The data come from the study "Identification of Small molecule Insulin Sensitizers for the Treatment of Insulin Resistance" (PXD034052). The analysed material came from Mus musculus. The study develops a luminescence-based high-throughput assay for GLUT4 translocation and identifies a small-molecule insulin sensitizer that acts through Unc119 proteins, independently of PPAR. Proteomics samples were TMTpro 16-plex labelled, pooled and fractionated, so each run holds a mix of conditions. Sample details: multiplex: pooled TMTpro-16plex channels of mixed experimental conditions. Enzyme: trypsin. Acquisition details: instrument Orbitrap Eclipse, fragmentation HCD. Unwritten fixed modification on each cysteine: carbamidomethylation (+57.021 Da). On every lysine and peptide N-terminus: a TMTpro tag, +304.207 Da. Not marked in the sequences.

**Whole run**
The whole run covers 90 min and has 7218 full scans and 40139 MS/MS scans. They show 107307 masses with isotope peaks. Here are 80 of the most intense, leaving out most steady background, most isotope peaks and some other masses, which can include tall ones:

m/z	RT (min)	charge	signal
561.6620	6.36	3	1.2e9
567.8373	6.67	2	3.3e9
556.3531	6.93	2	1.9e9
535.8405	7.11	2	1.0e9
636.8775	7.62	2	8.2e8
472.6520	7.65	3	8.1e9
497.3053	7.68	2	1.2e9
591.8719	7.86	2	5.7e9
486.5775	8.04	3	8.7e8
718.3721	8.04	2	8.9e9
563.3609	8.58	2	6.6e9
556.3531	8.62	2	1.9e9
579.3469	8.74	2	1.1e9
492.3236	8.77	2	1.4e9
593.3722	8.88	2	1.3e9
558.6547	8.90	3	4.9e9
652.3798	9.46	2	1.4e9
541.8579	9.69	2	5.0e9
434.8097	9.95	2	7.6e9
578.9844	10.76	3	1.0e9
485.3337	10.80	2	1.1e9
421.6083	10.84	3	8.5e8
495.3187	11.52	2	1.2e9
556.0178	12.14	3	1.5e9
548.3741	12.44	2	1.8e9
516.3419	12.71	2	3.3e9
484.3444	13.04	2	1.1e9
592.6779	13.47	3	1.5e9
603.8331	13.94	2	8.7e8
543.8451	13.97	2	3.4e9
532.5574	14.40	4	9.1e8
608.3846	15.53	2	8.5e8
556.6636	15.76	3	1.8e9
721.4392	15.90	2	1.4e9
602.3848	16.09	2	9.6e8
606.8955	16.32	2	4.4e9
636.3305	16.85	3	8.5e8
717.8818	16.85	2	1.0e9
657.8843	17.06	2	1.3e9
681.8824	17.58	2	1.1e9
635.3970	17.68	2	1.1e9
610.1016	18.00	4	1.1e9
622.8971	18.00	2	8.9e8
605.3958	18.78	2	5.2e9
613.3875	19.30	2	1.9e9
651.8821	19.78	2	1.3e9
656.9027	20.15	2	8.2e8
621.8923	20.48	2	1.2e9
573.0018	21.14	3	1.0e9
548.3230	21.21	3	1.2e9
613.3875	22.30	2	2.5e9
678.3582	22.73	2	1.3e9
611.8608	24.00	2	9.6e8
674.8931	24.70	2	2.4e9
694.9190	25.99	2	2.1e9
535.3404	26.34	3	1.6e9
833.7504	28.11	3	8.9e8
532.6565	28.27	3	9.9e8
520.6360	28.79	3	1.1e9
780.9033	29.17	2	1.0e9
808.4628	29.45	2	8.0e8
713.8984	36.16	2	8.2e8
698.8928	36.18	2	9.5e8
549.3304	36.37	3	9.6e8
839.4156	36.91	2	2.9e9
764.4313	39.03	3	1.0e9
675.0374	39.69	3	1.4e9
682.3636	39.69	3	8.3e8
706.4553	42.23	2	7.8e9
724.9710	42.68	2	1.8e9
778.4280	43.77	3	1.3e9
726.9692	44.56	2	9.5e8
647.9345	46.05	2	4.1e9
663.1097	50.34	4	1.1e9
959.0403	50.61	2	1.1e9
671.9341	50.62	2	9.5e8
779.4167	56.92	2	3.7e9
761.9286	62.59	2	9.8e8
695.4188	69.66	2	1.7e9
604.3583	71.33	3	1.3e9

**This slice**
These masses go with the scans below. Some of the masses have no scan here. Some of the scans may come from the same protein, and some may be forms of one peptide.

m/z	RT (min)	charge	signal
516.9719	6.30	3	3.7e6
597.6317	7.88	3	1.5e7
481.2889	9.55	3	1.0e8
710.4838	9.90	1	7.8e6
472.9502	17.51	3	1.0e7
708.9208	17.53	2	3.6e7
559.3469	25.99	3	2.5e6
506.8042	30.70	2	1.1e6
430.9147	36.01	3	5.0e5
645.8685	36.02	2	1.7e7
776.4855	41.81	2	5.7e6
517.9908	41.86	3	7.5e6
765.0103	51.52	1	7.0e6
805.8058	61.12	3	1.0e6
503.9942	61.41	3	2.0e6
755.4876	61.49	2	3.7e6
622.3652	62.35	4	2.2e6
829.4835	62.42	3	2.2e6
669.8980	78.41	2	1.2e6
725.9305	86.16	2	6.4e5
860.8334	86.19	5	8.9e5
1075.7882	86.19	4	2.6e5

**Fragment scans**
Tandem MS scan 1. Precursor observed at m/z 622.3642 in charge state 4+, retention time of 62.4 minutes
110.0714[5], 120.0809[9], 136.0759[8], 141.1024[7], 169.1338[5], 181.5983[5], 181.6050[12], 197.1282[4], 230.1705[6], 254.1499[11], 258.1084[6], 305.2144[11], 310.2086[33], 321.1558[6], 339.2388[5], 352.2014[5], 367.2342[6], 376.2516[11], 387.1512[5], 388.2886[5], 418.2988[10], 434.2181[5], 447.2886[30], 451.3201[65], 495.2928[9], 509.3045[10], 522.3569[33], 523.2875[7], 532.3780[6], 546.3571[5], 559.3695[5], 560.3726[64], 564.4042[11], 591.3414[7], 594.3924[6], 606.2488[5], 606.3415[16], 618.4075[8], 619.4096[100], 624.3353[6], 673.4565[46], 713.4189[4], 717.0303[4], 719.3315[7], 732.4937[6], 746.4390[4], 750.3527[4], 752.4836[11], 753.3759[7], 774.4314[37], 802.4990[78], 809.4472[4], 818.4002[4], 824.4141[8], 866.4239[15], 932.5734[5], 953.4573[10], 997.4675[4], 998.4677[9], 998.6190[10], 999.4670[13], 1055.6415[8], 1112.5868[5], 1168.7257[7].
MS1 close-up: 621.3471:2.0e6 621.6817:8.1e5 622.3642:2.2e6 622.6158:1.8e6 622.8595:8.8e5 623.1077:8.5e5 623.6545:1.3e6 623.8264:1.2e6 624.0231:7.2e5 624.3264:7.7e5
Peak annotations: y1+ 451.3201, y2+ 522.3569, y3+ 619.4096, y3++ 310.2086, y4+ 732.4937, y6+ 932.5734, b1+ 376.2516, b2+ 447.2886, b3+ 560.3726, b4+ 673.4565, b5+ 802.4990, b7+ 998.6190, b8+ 1055.6415, b9+ 1168.7257, a3+ 532.3780, int PV-CO 169.1338, int PV 197.1282, int PVG 254.1499, int QE 258.1084, int PVGL 367.2342, int QEE 387.1512, int PVGLQ 495.2928, int PVGLQE 624.3353, intact tag 305.2144
Ranking:
1) AAILEPVGLQEEAELPAK (0.99)

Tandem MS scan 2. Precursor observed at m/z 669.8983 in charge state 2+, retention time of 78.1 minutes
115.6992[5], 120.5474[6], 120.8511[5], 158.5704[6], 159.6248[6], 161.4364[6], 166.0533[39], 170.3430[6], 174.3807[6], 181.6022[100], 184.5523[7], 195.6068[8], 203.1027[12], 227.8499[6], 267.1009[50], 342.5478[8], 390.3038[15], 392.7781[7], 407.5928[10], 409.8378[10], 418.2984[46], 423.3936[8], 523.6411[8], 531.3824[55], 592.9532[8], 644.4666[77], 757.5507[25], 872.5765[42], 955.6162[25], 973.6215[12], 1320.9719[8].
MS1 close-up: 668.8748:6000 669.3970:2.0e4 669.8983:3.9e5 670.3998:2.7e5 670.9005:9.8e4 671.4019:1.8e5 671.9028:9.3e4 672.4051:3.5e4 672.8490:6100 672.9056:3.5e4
Peak annotations: y1+ 166.0533, y2+ 267.1009, b1+ 418.2984, b2+ 531.3824, b3+ 644.4666, b4+ 757.5507, b5+ 872.5765, b6+ 973.6215, y2-CH4SO+ 203.1027, b6-H2O+ 955.6162, a1+ 390.3038
Ranking:
1) LLLLDTVTM[+15.9949] (0.99)

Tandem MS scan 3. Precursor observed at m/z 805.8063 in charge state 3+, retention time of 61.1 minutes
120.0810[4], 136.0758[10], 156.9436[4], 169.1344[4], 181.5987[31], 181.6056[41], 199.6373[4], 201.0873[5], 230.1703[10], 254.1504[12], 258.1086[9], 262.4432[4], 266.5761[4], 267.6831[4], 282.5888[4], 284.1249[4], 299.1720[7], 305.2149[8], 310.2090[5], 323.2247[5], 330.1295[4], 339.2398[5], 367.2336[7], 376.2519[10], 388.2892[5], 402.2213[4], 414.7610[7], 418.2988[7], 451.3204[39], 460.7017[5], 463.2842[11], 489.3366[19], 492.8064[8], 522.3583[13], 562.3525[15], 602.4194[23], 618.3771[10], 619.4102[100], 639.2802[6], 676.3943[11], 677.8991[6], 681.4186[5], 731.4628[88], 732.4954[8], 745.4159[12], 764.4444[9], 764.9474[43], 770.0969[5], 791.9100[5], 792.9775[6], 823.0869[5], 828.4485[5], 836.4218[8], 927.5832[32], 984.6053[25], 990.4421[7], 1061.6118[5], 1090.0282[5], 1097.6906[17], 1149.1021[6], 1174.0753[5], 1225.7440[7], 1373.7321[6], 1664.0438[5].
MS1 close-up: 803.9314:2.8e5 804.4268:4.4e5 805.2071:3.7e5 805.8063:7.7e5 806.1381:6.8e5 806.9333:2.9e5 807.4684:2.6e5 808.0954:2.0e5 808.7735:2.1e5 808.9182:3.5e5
Relative to scan 1, this peptide measures about 71.03 Da lighter. The peaks in common include scan 1's b1+, y1+, y2+, y3+, y3++ and y4+. Moved by the same mass: that scan's b3+ to 489.3366 (b2+ here), b4+ to 602.4194 (b3+ here), b5+ to 731.4628 (b4+ here), b7+ to 927.5832 (b6+ here), b8+ to 984.6053 (b7+ here).
Peak annotations: y1+ 451.3204, y2+ 522.3583, y3+ 619.4102, y3++ 310.2090, y4+ 732.4954, y7+ 1061.6118, b1+ 376.2519, b2+ 489.3366, b3+ 602.4194, b4+ 731.4628, b6+ 927.5832, b7+ 984.6053, b8+ 1097.6906, b9+ 1225.7440, int EA 201.0873, int PVG 254.1504, int QE 258.1086, int GLQ 299.1720, int EEA 330.1295, int PVGL 367.2336, intact tag 305.2149
Ranking:
1) AILEPVGLQEEAELPAK (0.99)

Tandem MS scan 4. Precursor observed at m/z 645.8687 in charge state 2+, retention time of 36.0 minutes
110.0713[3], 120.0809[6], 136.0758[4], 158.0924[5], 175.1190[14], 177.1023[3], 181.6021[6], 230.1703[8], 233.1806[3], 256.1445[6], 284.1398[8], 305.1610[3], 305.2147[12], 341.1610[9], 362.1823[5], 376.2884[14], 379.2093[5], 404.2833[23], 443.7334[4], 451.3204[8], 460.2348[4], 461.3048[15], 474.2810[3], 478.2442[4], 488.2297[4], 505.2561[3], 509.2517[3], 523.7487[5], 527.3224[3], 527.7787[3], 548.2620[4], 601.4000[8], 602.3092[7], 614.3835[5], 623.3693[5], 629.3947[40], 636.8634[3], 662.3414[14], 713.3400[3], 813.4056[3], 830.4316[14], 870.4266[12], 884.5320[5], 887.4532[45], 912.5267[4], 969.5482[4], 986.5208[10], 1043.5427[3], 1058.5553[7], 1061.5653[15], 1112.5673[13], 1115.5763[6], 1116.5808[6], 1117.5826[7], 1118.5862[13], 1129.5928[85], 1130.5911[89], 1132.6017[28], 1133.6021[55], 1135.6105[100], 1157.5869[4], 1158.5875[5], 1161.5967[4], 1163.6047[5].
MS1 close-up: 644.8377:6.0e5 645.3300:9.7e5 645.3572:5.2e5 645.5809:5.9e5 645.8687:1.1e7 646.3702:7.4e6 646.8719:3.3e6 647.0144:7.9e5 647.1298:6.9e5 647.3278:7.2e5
Peak annotations: y1+ 175.1190, y3+ 379.2093, y5+ 662.3414, y7+ 830.4316, y8+ 887.4532, b1+ 404.2833, b2+ 461.3048, b4+ 629.3947, b6+ 912.5267, b7+ 969.5482, y1-NH3+ 158.0924, y2-NH3+ 305.1610, y3-NH3+ 362.1823, y4-NH3+ 548.2620, y7-NH3+ 813.4056, y8-NH3+ 870.4266, a1+ 376.2884, a4+ 601.4000, a6+ 884.5320, p-H2O++ 636.8634, int PWG 341.1610, int PWGF 488.2297, int PAPWG 509.2517, imm(F) 120.0809, intact tag 305.2147
Ranking:
1) VGPAPWGFR (0.99)

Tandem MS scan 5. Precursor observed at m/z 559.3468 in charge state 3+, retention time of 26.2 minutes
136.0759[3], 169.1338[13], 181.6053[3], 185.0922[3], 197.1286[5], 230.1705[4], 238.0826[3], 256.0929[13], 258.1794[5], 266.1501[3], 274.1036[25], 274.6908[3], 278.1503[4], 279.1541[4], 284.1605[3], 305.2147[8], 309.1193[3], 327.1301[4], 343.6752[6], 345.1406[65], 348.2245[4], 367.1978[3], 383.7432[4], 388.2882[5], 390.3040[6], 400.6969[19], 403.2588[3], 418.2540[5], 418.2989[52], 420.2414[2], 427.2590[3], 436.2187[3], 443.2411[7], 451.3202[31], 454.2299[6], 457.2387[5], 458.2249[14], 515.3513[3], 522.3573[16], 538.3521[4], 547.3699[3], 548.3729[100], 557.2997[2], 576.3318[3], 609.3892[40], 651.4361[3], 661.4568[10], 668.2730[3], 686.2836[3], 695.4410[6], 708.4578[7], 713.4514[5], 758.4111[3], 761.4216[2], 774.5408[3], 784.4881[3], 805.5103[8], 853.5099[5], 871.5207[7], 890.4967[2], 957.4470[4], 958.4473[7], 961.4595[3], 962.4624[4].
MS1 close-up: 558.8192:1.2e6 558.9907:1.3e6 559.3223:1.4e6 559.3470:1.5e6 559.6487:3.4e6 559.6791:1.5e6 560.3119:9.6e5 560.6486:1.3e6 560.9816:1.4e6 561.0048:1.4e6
Peak annotations: y1+ 451.3202, y2+ 522.3573, y3+ 609.3892, y4+ 708.4578, y5+ 805.5103, y5++ 403.2588, b1+ 418.2989, b2+ 515.3513, b4+ 713.4514, b5+ 784.4881, b6+ 871.5207, b4-H2O+ 695.4410, b6-H2O+ 853.5099, a1+ 390.3040, int SPV-H2O 266.1501, int SPV 284.1605, int PPTA 367.1978, int PPTAS 454.2299, intact tag 305.2147
Ranking:
1) LPPTASPVSAK (0.99)

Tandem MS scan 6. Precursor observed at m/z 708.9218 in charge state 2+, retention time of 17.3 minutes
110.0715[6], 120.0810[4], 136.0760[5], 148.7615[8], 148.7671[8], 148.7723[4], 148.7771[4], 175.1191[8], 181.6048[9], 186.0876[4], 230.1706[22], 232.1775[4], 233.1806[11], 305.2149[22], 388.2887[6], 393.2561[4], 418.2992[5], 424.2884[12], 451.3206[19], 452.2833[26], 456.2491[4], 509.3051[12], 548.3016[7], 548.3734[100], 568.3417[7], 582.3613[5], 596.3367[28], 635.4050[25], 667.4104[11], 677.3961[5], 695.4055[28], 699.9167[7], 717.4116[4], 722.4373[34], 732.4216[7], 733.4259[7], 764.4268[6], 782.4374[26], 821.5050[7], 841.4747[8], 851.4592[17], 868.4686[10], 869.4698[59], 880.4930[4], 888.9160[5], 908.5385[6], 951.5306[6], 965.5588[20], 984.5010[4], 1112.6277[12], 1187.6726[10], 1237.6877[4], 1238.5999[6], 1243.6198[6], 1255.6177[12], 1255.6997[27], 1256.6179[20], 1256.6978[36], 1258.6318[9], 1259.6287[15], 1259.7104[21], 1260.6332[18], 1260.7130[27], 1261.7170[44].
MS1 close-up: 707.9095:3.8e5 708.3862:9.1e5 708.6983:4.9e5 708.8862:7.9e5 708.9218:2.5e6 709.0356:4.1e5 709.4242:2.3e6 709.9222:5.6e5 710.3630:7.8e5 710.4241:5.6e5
Peak annotations: y1+ 451.3206, y2+ 548.3734, y3+ 635.4050, y4+ 722.4373, y5+ 821.5050, y6+ 908.5385, y7+ 965.5588, b1+ 452.2833, b2+ 509.3051, b3+ 596.3367, b4+ 695.4055, b5+ 782.4374, b6+ 869.4698, b4-H2O+ 677.3961, b5-H2O+ 764.4268, b6-H2O+ 851.4592, a1+ 424.2884, a3+ 568.3417, a4+ 667.4104, a6+ 841.4747, p-H2O++ 699.9167, imm(F) 120.0810, intact tag 305.2149
Ranking:
1) FGSVSSPK (0.99)

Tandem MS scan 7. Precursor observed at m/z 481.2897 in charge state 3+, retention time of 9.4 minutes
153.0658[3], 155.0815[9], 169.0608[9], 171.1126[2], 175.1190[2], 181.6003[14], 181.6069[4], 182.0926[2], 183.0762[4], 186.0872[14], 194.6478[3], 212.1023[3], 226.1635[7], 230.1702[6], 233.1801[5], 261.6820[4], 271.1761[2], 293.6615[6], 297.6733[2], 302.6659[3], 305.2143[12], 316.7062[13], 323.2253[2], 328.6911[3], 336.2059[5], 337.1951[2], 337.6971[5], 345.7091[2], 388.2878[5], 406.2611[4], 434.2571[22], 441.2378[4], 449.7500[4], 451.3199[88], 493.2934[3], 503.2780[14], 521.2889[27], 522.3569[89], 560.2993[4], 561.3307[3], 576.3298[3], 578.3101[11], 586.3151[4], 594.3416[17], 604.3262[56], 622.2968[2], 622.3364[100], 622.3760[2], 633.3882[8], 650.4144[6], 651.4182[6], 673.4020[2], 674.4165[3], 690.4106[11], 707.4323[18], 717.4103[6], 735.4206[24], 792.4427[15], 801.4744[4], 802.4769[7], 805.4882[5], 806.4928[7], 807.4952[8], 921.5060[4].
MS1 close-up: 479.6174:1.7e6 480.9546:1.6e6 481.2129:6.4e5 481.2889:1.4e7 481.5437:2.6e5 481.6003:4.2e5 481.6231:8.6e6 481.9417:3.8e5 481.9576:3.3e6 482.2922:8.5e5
Peak annotations: y1+ 451.3199, y1++ 226.1635, y2+ 522.3569, y2++ 261.6820, y3+ 650.4144, y4+ 707.4323, b1+ 434.2571, b2+ 521.2889, b3+ 622.3364, b4+ 735.4206, b5+ 792.4427, y3-NH3+ 633.3882, y4-NH3+ 690.4106, y4-NH3++ 345.7091, b2-H2O+ 503.2780, b3-H2O+ 604.3262, b4-H2O+ 717.4103, a1+ 406.2611, a2+ 493.2934, a3+ 594.3416, int LG 171.1126, int GQ 186.0872, intact tag 305.2143
Ranking:
1) ESTLGQAK (0.99)

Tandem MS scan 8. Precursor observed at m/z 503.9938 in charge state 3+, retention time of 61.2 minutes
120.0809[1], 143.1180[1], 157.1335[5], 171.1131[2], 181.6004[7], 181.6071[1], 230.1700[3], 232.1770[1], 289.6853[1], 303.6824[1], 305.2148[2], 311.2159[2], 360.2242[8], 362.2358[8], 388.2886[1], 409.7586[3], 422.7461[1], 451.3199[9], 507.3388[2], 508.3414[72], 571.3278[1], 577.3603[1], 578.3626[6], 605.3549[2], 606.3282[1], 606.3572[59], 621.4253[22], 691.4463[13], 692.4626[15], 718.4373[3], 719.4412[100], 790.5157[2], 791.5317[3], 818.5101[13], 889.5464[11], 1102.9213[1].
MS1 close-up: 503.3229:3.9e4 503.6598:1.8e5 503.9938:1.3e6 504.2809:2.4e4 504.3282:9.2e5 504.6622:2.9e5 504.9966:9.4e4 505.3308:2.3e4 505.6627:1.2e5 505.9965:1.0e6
Peak annotations: y1+ 451.3199, y2+ 508.3414, y3+ 621.4253, y3++ 311.2159, y4+ 692.4626, y5+ 791.5317, b1+ 362.2358, b3+ 606.3572, b4+ 719.4412, b5+ 818.5101, b6+ 889.5464, a3+ 578.3626, a4+ 691.4463, a5+ 790.5157, int VA-CO 143.1180, int VA 171.1131, imm(F) 120.0809, intact tag 305.2148
Ranking:
1) GPFLVALGK (0.99)

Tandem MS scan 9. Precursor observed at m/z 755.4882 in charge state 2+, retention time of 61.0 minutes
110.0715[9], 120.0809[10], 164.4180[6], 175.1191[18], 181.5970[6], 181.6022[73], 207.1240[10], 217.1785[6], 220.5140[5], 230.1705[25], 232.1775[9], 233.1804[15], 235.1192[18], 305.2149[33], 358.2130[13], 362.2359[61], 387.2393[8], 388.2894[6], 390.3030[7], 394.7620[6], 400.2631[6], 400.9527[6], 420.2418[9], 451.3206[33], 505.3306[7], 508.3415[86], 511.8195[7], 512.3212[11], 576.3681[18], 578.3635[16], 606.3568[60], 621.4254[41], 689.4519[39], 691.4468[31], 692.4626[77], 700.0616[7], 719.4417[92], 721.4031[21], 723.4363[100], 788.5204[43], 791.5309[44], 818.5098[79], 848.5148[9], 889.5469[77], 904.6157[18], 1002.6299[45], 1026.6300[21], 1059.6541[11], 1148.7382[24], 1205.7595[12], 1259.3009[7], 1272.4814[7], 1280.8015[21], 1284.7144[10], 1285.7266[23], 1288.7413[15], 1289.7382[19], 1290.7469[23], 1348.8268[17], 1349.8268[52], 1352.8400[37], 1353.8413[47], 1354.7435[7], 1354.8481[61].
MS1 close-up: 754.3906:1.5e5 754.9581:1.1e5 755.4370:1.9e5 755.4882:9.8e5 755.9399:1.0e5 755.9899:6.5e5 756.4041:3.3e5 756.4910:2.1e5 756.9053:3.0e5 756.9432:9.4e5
Same neutral mass as scan 8, at another charge and at about the same time. The peaks in common include scan 8's b4+, b5+, b6+, y1+, y2+, y3+, y4+ and y5+.
Peak annotations: y1+ 451.3206, y2+ 508.3415, y3+ 621.4254, y4+ 692.4626, y5+ 791.5309, y6+ 904.6157, y8+ 1148.7382, b1+ 362.2359, b3+ 606.3568, b4+ 719.4417, b5+ 818.5098, b6+ 889.5469, b7+ 1002.6299, b8+ 1059.6541, a3+ 578.3635, a4+ 691.4468, int PFL 358.2130, imm(F) 120.0809, intact tag 305.2149
Ranking:
1) GPFLVALGK (0.99)

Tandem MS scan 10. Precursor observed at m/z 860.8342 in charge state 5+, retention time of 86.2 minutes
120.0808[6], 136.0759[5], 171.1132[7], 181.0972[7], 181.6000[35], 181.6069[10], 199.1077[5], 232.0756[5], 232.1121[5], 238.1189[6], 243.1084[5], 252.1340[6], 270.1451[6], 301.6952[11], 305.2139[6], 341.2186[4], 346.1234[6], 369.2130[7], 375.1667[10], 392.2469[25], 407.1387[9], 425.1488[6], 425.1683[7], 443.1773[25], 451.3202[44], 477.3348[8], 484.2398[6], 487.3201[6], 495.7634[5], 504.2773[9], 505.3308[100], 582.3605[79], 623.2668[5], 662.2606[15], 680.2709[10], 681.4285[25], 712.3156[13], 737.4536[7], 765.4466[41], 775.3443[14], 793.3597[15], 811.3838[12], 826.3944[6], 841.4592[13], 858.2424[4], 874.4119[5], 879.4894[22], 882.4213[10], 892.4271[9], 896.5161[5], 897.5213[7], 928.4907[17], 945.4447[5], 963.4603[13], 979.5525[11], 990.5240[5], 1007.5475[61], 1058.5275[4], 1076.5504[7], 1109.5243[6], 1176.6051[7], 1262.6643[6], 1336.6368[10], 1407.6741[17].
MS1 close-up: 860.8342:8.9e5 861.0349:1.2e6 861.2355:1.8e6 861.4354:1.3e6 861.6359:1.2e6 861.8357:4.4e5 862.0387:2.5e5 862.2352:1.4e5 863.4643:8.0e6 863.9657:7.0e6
Peak annotations: y1+ 451.3202, y2+ 582.3605, y3+ 681.4285, y3++ 341.2186, y4+ 841.4592, y5+ 928.4907, y7+ 1176.6051, y8+ 1336.6368, y9+ 1407.6741, y17++ 1109.5243, b1+ 392.2469, b2+ 505.3308, b4+ 765.4466, b5+ 879.4894, b6+ 1007.5475, b9+ 1262.6643, y6-NH3+ 1058.5275, b2-H2O+ 487.3201, b6-NH3+ 990.5240, a2+ 477.3348, a4+ 737.4536, a6+ 979.5525, int VA 171.1132, int PT-H2O 181.0972, int PT 199.1077, int AC 232.0756, int NQ 243.1084, int PTA-H2O 252.1340, int PTA 270.1451, int TED 346.1234, int PTAV 369.2130, int PYN 375.1667, int TCY-H2O 407.1387, int TCY 425.1488, int PTED 443.1773, int PGTCYT 680.2709, imm(F) 120.0808, imm(Y) 136.0759, intact tag 305.2139
Ranking:
1) SLPYNQPGTCYTLVALPTEDPTAVACTFSCVMK (0.90)

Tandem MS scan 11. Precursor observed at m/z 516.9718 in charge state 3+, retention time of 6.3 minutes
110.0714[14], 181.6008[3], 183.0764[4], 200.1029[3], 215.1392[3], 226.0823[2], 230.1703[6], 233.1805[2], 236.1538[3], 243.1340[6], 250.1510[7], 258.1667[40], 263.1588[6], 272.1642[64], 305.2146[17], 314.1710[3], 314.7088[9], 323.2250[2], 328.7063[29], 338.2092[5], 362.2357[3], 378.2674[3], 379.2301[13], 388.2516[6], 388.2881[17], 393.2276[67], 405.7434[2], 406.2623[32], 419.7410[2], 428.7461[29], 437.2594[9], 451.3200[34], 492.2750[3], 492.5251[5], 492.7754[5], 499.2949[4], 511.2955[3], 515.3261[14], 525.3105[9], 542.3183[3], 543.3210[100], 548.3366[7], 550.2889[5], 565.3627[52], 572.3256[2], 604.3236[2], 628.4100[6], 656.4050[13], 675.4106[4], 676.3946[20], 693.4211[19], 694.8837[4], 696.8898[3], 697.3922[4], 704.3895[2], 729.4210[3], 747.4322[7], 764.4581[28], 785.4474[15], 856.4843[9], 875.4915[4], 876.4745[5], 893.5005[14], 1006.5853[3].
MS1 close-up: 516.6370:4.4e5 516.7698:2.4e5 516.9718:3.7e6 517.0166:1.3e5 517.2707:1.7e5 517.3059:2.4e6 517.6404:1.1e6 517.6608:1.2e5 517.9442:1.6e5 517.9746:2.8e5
Peak annotations: y1+ 451.3200, y2+ 565.3627, y3+ 693.4211, y4+ 764.4581, y5+ 893.5005, y6+ 1006.5853, y7++ 572.3256, b1+ 406.2623, b2+ 543.3210, b2++ 272.1642, b3+ 656.4050, b3++ 328.7063, b4+ 785.4474, b4++ 393.2276, b5+ 856.4843, b5++ 428.7461, b6++ 492.7754, y2-NH3+ 548.3366, y3-H2O+ 675.4106, y3-NH3+ 676.3946, y4-NH3+ 747.4322, y5-H2O+ 875.4915, y5-NH3+ 876.4745, b2-H2O+ 525.3105, b2-H2O++ 263.1588, b5-H2O++ 419.7410, a1+ 378.2674, a2+ 515.3261, a3+ 628.4100, p-NH3+++ 511.2955, int AQ 200.1029, int LE-CO 215.1392, int LE 243.1340, int LEA 314.1710, imm(H) 110.0714, intact tag 305.2146
Ranking:
1) THLEAQNK (0.70)
2) THIEAQNK (0.30)
The sequence fits with Ile and with Leu.

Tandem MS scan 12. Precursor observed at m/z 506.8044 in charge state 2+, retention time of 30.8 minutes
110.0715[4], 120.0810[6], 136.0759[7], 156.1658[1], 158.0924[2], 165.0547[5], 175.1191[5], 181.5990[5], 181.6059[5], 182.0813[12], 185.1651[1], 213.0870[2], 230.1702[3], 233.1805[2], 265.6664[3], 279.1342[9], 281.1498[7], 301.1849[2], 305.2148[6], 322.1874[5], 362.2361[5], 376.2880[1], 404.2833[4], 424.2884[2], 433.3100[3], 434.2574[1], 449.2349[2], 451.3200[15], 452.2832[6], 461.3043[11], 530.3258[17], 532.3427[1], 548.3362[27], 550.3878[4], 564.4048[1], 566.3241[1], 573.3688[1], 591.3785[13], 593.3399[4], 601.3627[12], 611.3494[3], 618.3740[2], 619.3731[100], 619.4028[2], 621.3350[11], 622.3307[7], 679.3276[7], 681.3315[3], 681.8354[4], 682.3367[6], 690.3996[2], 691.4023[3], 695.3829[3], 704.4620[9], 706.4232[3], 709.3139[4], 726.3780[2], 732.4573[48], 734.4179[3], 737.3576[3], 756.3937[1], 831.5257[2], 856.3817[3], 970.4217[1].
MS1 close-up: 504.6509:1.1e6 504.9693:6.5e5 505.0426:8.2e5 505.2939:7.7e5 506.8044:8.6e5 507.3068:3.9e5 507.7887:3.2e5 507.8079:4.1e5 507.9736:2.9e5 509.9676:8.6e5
Peak annotations: y1+ 182.0813, y2+ 281.1498, b1+ 362.2361, b2+ 461.3043, b3+ 548.3362, b4+ 619.3731, b5+ 732.4573, b6+ 831.5257, b3-H2O+ 530.3258, b4-H2O+ 601.3627, a2+ 433.3100, a4+ 591.3785, a5+ 704.4620, imm(Y) 136.0759, intact tag 305.2148
Ranking:
1) GVSAIVY (0.99)

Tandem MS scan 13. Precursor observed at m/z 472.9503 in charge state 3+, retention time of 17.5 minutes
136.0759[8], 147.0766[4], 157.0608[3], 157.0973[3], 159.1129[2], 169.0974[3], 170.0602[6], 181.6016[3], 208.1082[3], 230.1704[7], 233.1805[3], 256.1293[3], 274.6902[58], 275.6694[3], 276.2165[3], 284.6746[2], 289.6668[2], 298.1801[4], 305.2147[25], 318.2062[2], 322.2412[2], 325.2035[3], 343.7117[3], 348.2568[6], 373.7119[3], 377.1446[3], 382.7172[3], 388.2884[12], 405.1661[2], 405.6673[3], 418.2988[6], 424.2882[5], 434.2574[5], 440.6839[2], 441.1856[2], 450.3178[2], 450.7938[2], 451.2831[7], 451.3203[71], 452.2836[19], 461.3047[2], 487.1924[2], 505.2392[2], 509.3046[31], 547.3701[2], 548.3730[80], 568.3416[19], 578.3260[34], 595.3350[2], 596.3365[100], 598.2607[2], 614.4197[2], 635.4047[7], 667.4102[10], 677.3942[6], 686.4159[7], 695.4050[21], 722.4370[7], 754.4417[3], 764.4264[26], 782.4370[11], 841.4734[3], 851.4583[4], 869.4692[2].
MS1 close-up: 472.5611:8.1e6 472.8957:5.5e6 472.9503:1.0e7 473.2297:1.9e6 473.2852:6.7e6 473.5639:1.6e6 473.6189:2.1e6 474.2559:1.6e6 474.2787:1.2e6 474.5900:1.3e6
The same neutral mass as scan 6, at another charge and at about the same time. Recurring here: scan 6's b3+, b4+, b5+, b6+, y1+, y2+, y3+ and y4+.
Peak annotations: y1+ 451.3203, y2+ 548.3730, y2++ 274.6902, y3+ 635.4047, y3++ 318.2062, y4+ 722.4370, b1+ 452.2836, b2+ 509.3046, b3+ 596.3365, b4+ 695.4050, b5+ 782.4370, b6+ 869.4692, b3-H2O+ 578.3260, b4-H2O+ 677.3942, b5-H2O+ 764.4264, b6-H2O+ 851.4583, a1+ 424.2882, a3+ 568.3416, a4+ 667.4102, a5+ 754.4417, a6+ 841.4734, intact tag 305.2147
Ranking:
1) FGSVSSPK (0.99)

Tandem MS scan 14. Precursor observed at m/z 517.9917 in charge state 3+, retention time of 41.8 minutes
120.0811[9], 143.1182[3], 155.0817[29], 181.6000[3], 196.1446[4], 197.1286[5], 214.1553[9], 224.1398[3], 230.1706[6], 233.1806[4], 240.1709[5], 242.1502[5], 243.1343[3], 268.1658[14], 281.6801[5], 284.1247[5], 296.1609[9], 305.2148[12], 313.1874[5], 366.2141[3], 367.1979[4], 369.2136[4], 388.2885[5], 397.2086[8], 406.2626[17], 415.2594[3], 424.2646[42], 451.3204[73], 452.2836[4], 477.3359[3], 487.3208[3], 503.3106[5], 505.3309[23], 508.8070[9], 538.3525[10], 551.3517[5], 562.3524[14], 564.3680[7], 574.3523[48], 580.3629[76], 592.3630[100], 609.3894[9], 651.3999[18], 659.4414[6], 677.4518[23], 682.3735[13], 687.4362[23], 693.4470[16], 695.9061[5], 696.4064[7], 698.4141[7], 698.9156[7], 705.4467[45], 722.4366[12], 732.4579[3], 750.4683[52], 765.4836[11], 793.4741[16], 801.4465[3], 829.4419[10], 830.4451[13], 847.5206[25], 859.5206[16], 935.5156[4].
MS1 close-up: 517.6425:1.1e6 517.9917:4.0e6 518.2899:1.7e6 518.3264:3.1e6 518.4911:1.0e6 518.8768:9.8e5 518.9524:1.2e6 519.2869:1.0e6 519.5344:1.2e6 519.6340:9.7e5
Peak annotations: y1+ 451.3204, y2+ 580.3629, y3+ 693.4470, y4+ 750.4683, y5+ 847.5206, y5++ 424.2646, b1+ 406.2626, b2+ 505.3309, b3+ 592.3630, b4+ 705.4467, b6+ 859.5206, y2-H2O+ 562.3524, y2-H2O++ 281.6801, y4-H2O+ 732.4579, y5-H2O++ 415.2594, b2-H2O+ 487.3208, b3-H2O+ 574.3523, b4-H2O+ 687.4362, a2+ 477.3359, a3+ 564.3680, a4+ 677.4518, int PG 155.0817, int LE 243.1343, int IPG 268.1658, int PGLE 397.2086, intact tag 305.2148
Ranking:
1) TVSIPGLEK (0.99)

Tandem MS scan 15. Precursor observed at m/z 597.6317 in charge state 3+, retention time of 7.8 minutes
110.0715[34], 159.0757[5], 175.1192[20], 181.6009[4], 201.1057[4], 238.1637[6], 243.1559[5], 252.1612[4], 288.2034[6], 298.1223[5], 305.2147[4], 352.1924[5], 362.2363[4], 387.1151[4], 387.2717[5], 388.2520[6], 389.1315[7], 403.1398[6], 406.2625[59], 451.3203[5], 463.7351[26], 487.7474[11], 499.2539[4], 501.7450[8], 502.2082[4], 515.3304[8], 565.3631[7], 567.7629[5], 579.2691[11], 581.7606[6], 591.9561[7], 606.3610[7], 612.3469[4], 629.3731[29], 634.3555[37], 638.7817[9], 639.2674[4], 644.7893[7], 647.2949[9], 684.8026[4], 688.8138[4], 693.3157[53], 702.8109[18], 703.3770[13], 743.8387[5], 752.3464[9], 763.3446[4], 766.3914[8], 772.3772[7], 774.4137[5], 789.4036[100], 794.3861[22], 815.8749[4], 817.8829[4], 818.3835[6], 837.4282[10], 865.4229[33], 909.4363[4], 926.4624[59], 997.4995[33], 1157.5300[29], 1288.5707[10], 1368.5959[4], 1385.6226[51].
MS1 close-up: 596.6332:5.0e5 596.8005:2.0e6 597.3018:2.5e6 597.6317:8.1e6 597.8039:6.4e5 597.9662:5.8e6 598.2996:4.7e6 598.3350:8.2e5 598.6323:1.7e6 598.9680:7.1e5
Peak annotations: y1+ 175.1192, y2+ 288.2034, y3+ 387.2717, y4+ 515.3304, y5+ 629.3731, y6+ 789.4036, y7+ 926.4624, y7++ 463.7351, y8+ 997.4995, y8++ 499.2539, y9+ 1157.5300, y9++ 579.2691, y10+ 1288.5707, y10++ 644.7893, y11+ 1385.6226, y11++ 693.3157, b1+ 406.2625, b3+ 634.3555, b4+ 794.3861, b5+ 865.4229, b6++ 501.7450, b7++ 581.7606, b8++ 638.7817, b9++ 702.8109, b10++ 752.3464, y5-NH3+ 612.3469, y6-NH3+ 772.3772, y7-NH3+ 909.4363, y11-NH3+ 1368.5959, y11-NH3++ 684.8026, b10-NH3++ 743.8387, a3+ 606.3610, a4+ 766.3914, a5+ 837.4282, p-NH3+++ 591.9561, int PMC 389.1315, int CNQ 403.1398, int CNQV 502.2082, imm(H) 110.0715, intact tag 305.2147
Ranking:
1) TPMCAHCNQVIR (0.99)

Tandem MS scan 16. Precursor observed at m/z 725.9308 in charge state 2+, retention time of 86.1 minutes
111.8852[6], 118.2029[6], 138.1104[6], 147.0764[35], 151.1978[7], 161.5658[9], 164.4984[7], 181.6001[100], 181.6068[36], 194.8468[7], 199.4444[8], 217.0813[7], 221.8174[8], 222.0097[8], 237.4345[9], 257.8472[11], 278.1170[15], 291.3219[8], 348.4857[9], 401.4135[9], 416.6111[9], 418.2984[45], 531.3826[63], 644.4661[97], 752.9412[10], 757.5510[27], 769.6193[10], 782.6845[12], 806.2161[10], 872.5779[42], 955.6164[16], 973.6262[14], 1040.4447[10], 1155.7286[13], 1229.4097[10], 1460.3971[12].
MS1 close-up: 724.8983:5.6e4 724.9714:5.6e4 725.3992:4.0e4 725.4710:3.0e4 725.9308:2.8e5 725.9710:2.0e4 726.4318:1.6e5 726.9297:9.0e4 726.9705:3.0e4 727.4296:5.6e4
Relative to scan 2, the neutral mass is about 112.07 Da heavier. Recurring here: that scan's b1+, b2+, b3+, b4+, b5+ and b6+. Shifted by that mass: that scan's y1+ to 278.1170 (y2+ here).
Peak annotations: y1+ 147.0764, y2+ 278.1170, b1+ 418.2984, b2+ 531.3826, b3+ 644.4661, b4+ 757.5510, b5+ 872.5779, b6+ 973.6262, b6-H2O+ 955.6164, b8-H2O+ 1155.7286, int DT 217.0813
Ranking:
1) LLLLDTVTMQ (0.99)

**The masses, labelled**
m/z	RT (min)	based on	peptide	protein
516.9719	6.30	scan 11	THLEAQNK (I or L uncertain)	Pdlim5 (or a close relative)
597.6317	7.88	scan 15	TPMCAHCNQVIR	Pdlim5
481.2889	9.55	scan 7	ESTLGQAK	Hdac6
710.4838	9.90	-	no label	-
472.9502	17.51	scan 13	FGSVSSPK	Pdlim5
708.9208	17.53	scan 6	FGSVSSPK	Pdlim5
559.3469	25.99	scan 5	LPPTASPVSAK	Hdac6
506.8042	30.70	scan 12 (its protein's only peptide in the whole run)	GVSAIVY	Arl8a (rests on one peptide)
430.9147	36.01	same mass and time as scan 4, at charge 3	VGPAPWGFR	Pdlim5
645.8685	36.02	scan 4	VGPAPWGFR	Pdlim5
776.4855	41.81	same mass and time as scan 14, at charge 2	TVSIPGLEK	Copg1
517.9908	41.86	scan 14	TVSIPGLEK	Copg1
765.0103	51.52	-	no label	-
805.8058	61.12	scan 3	AILEPVGLQEEAELPAK	Zwint
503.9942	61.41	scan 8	GPFLVALGK	Pdlim5
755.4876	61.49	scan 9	GPFLVALGK	Pdlim5
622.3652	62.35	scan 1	AAILEPVGLQEEAELPAK	Zwint
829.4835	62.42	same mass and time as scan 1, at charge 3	AAILEPVGLQEEAELPAK	Zwint
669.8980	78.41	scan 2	LLLLDTVTM[+15.9949]	Copg1
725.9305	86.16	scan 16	LLLLDTVTMQ	Copg1
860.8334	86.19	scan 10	SLPYNQPGTCYTLVALPTEDPTAVACTFSCVMK	Copg1
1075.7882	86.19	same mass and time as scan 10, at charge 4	SLPYNQPGTCYTLVALPTEDPTAVACTFSCVMK	Copg1

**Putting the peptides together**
- Scans 1 and 3: 2 peptides of Outer kinetochore KNL1 complex subunit ZWINT (Zwint, Q9CQU5). These scans cover residues 26-43 of its 252 residues.
- Scans 2, 10, 14 and 16: 4 peptides of Coatomer subunit gamma-1 (Copg1, Q9QZE5). These scans cover residues 552-560, 697-729 and 846-855 of its 874 residues.
- Scans 4, 6, 8, 9, 11, 13 and 15: 5 peptides of PDZ and LIM domain protein 5 (Pdlim5, Q8CI51). These scans cover residues 9-17, 62-69, 132-139 and 412-432 of its 591 residues. 1 of the peptides could also come from a close relative.
- Scans 5 and 7: 2 peptides of Protein deacetylase HDAC6 (Hdac6, Q9Z2V5). These scans cover residues 854-864 and 889-896 of its 1149 residues.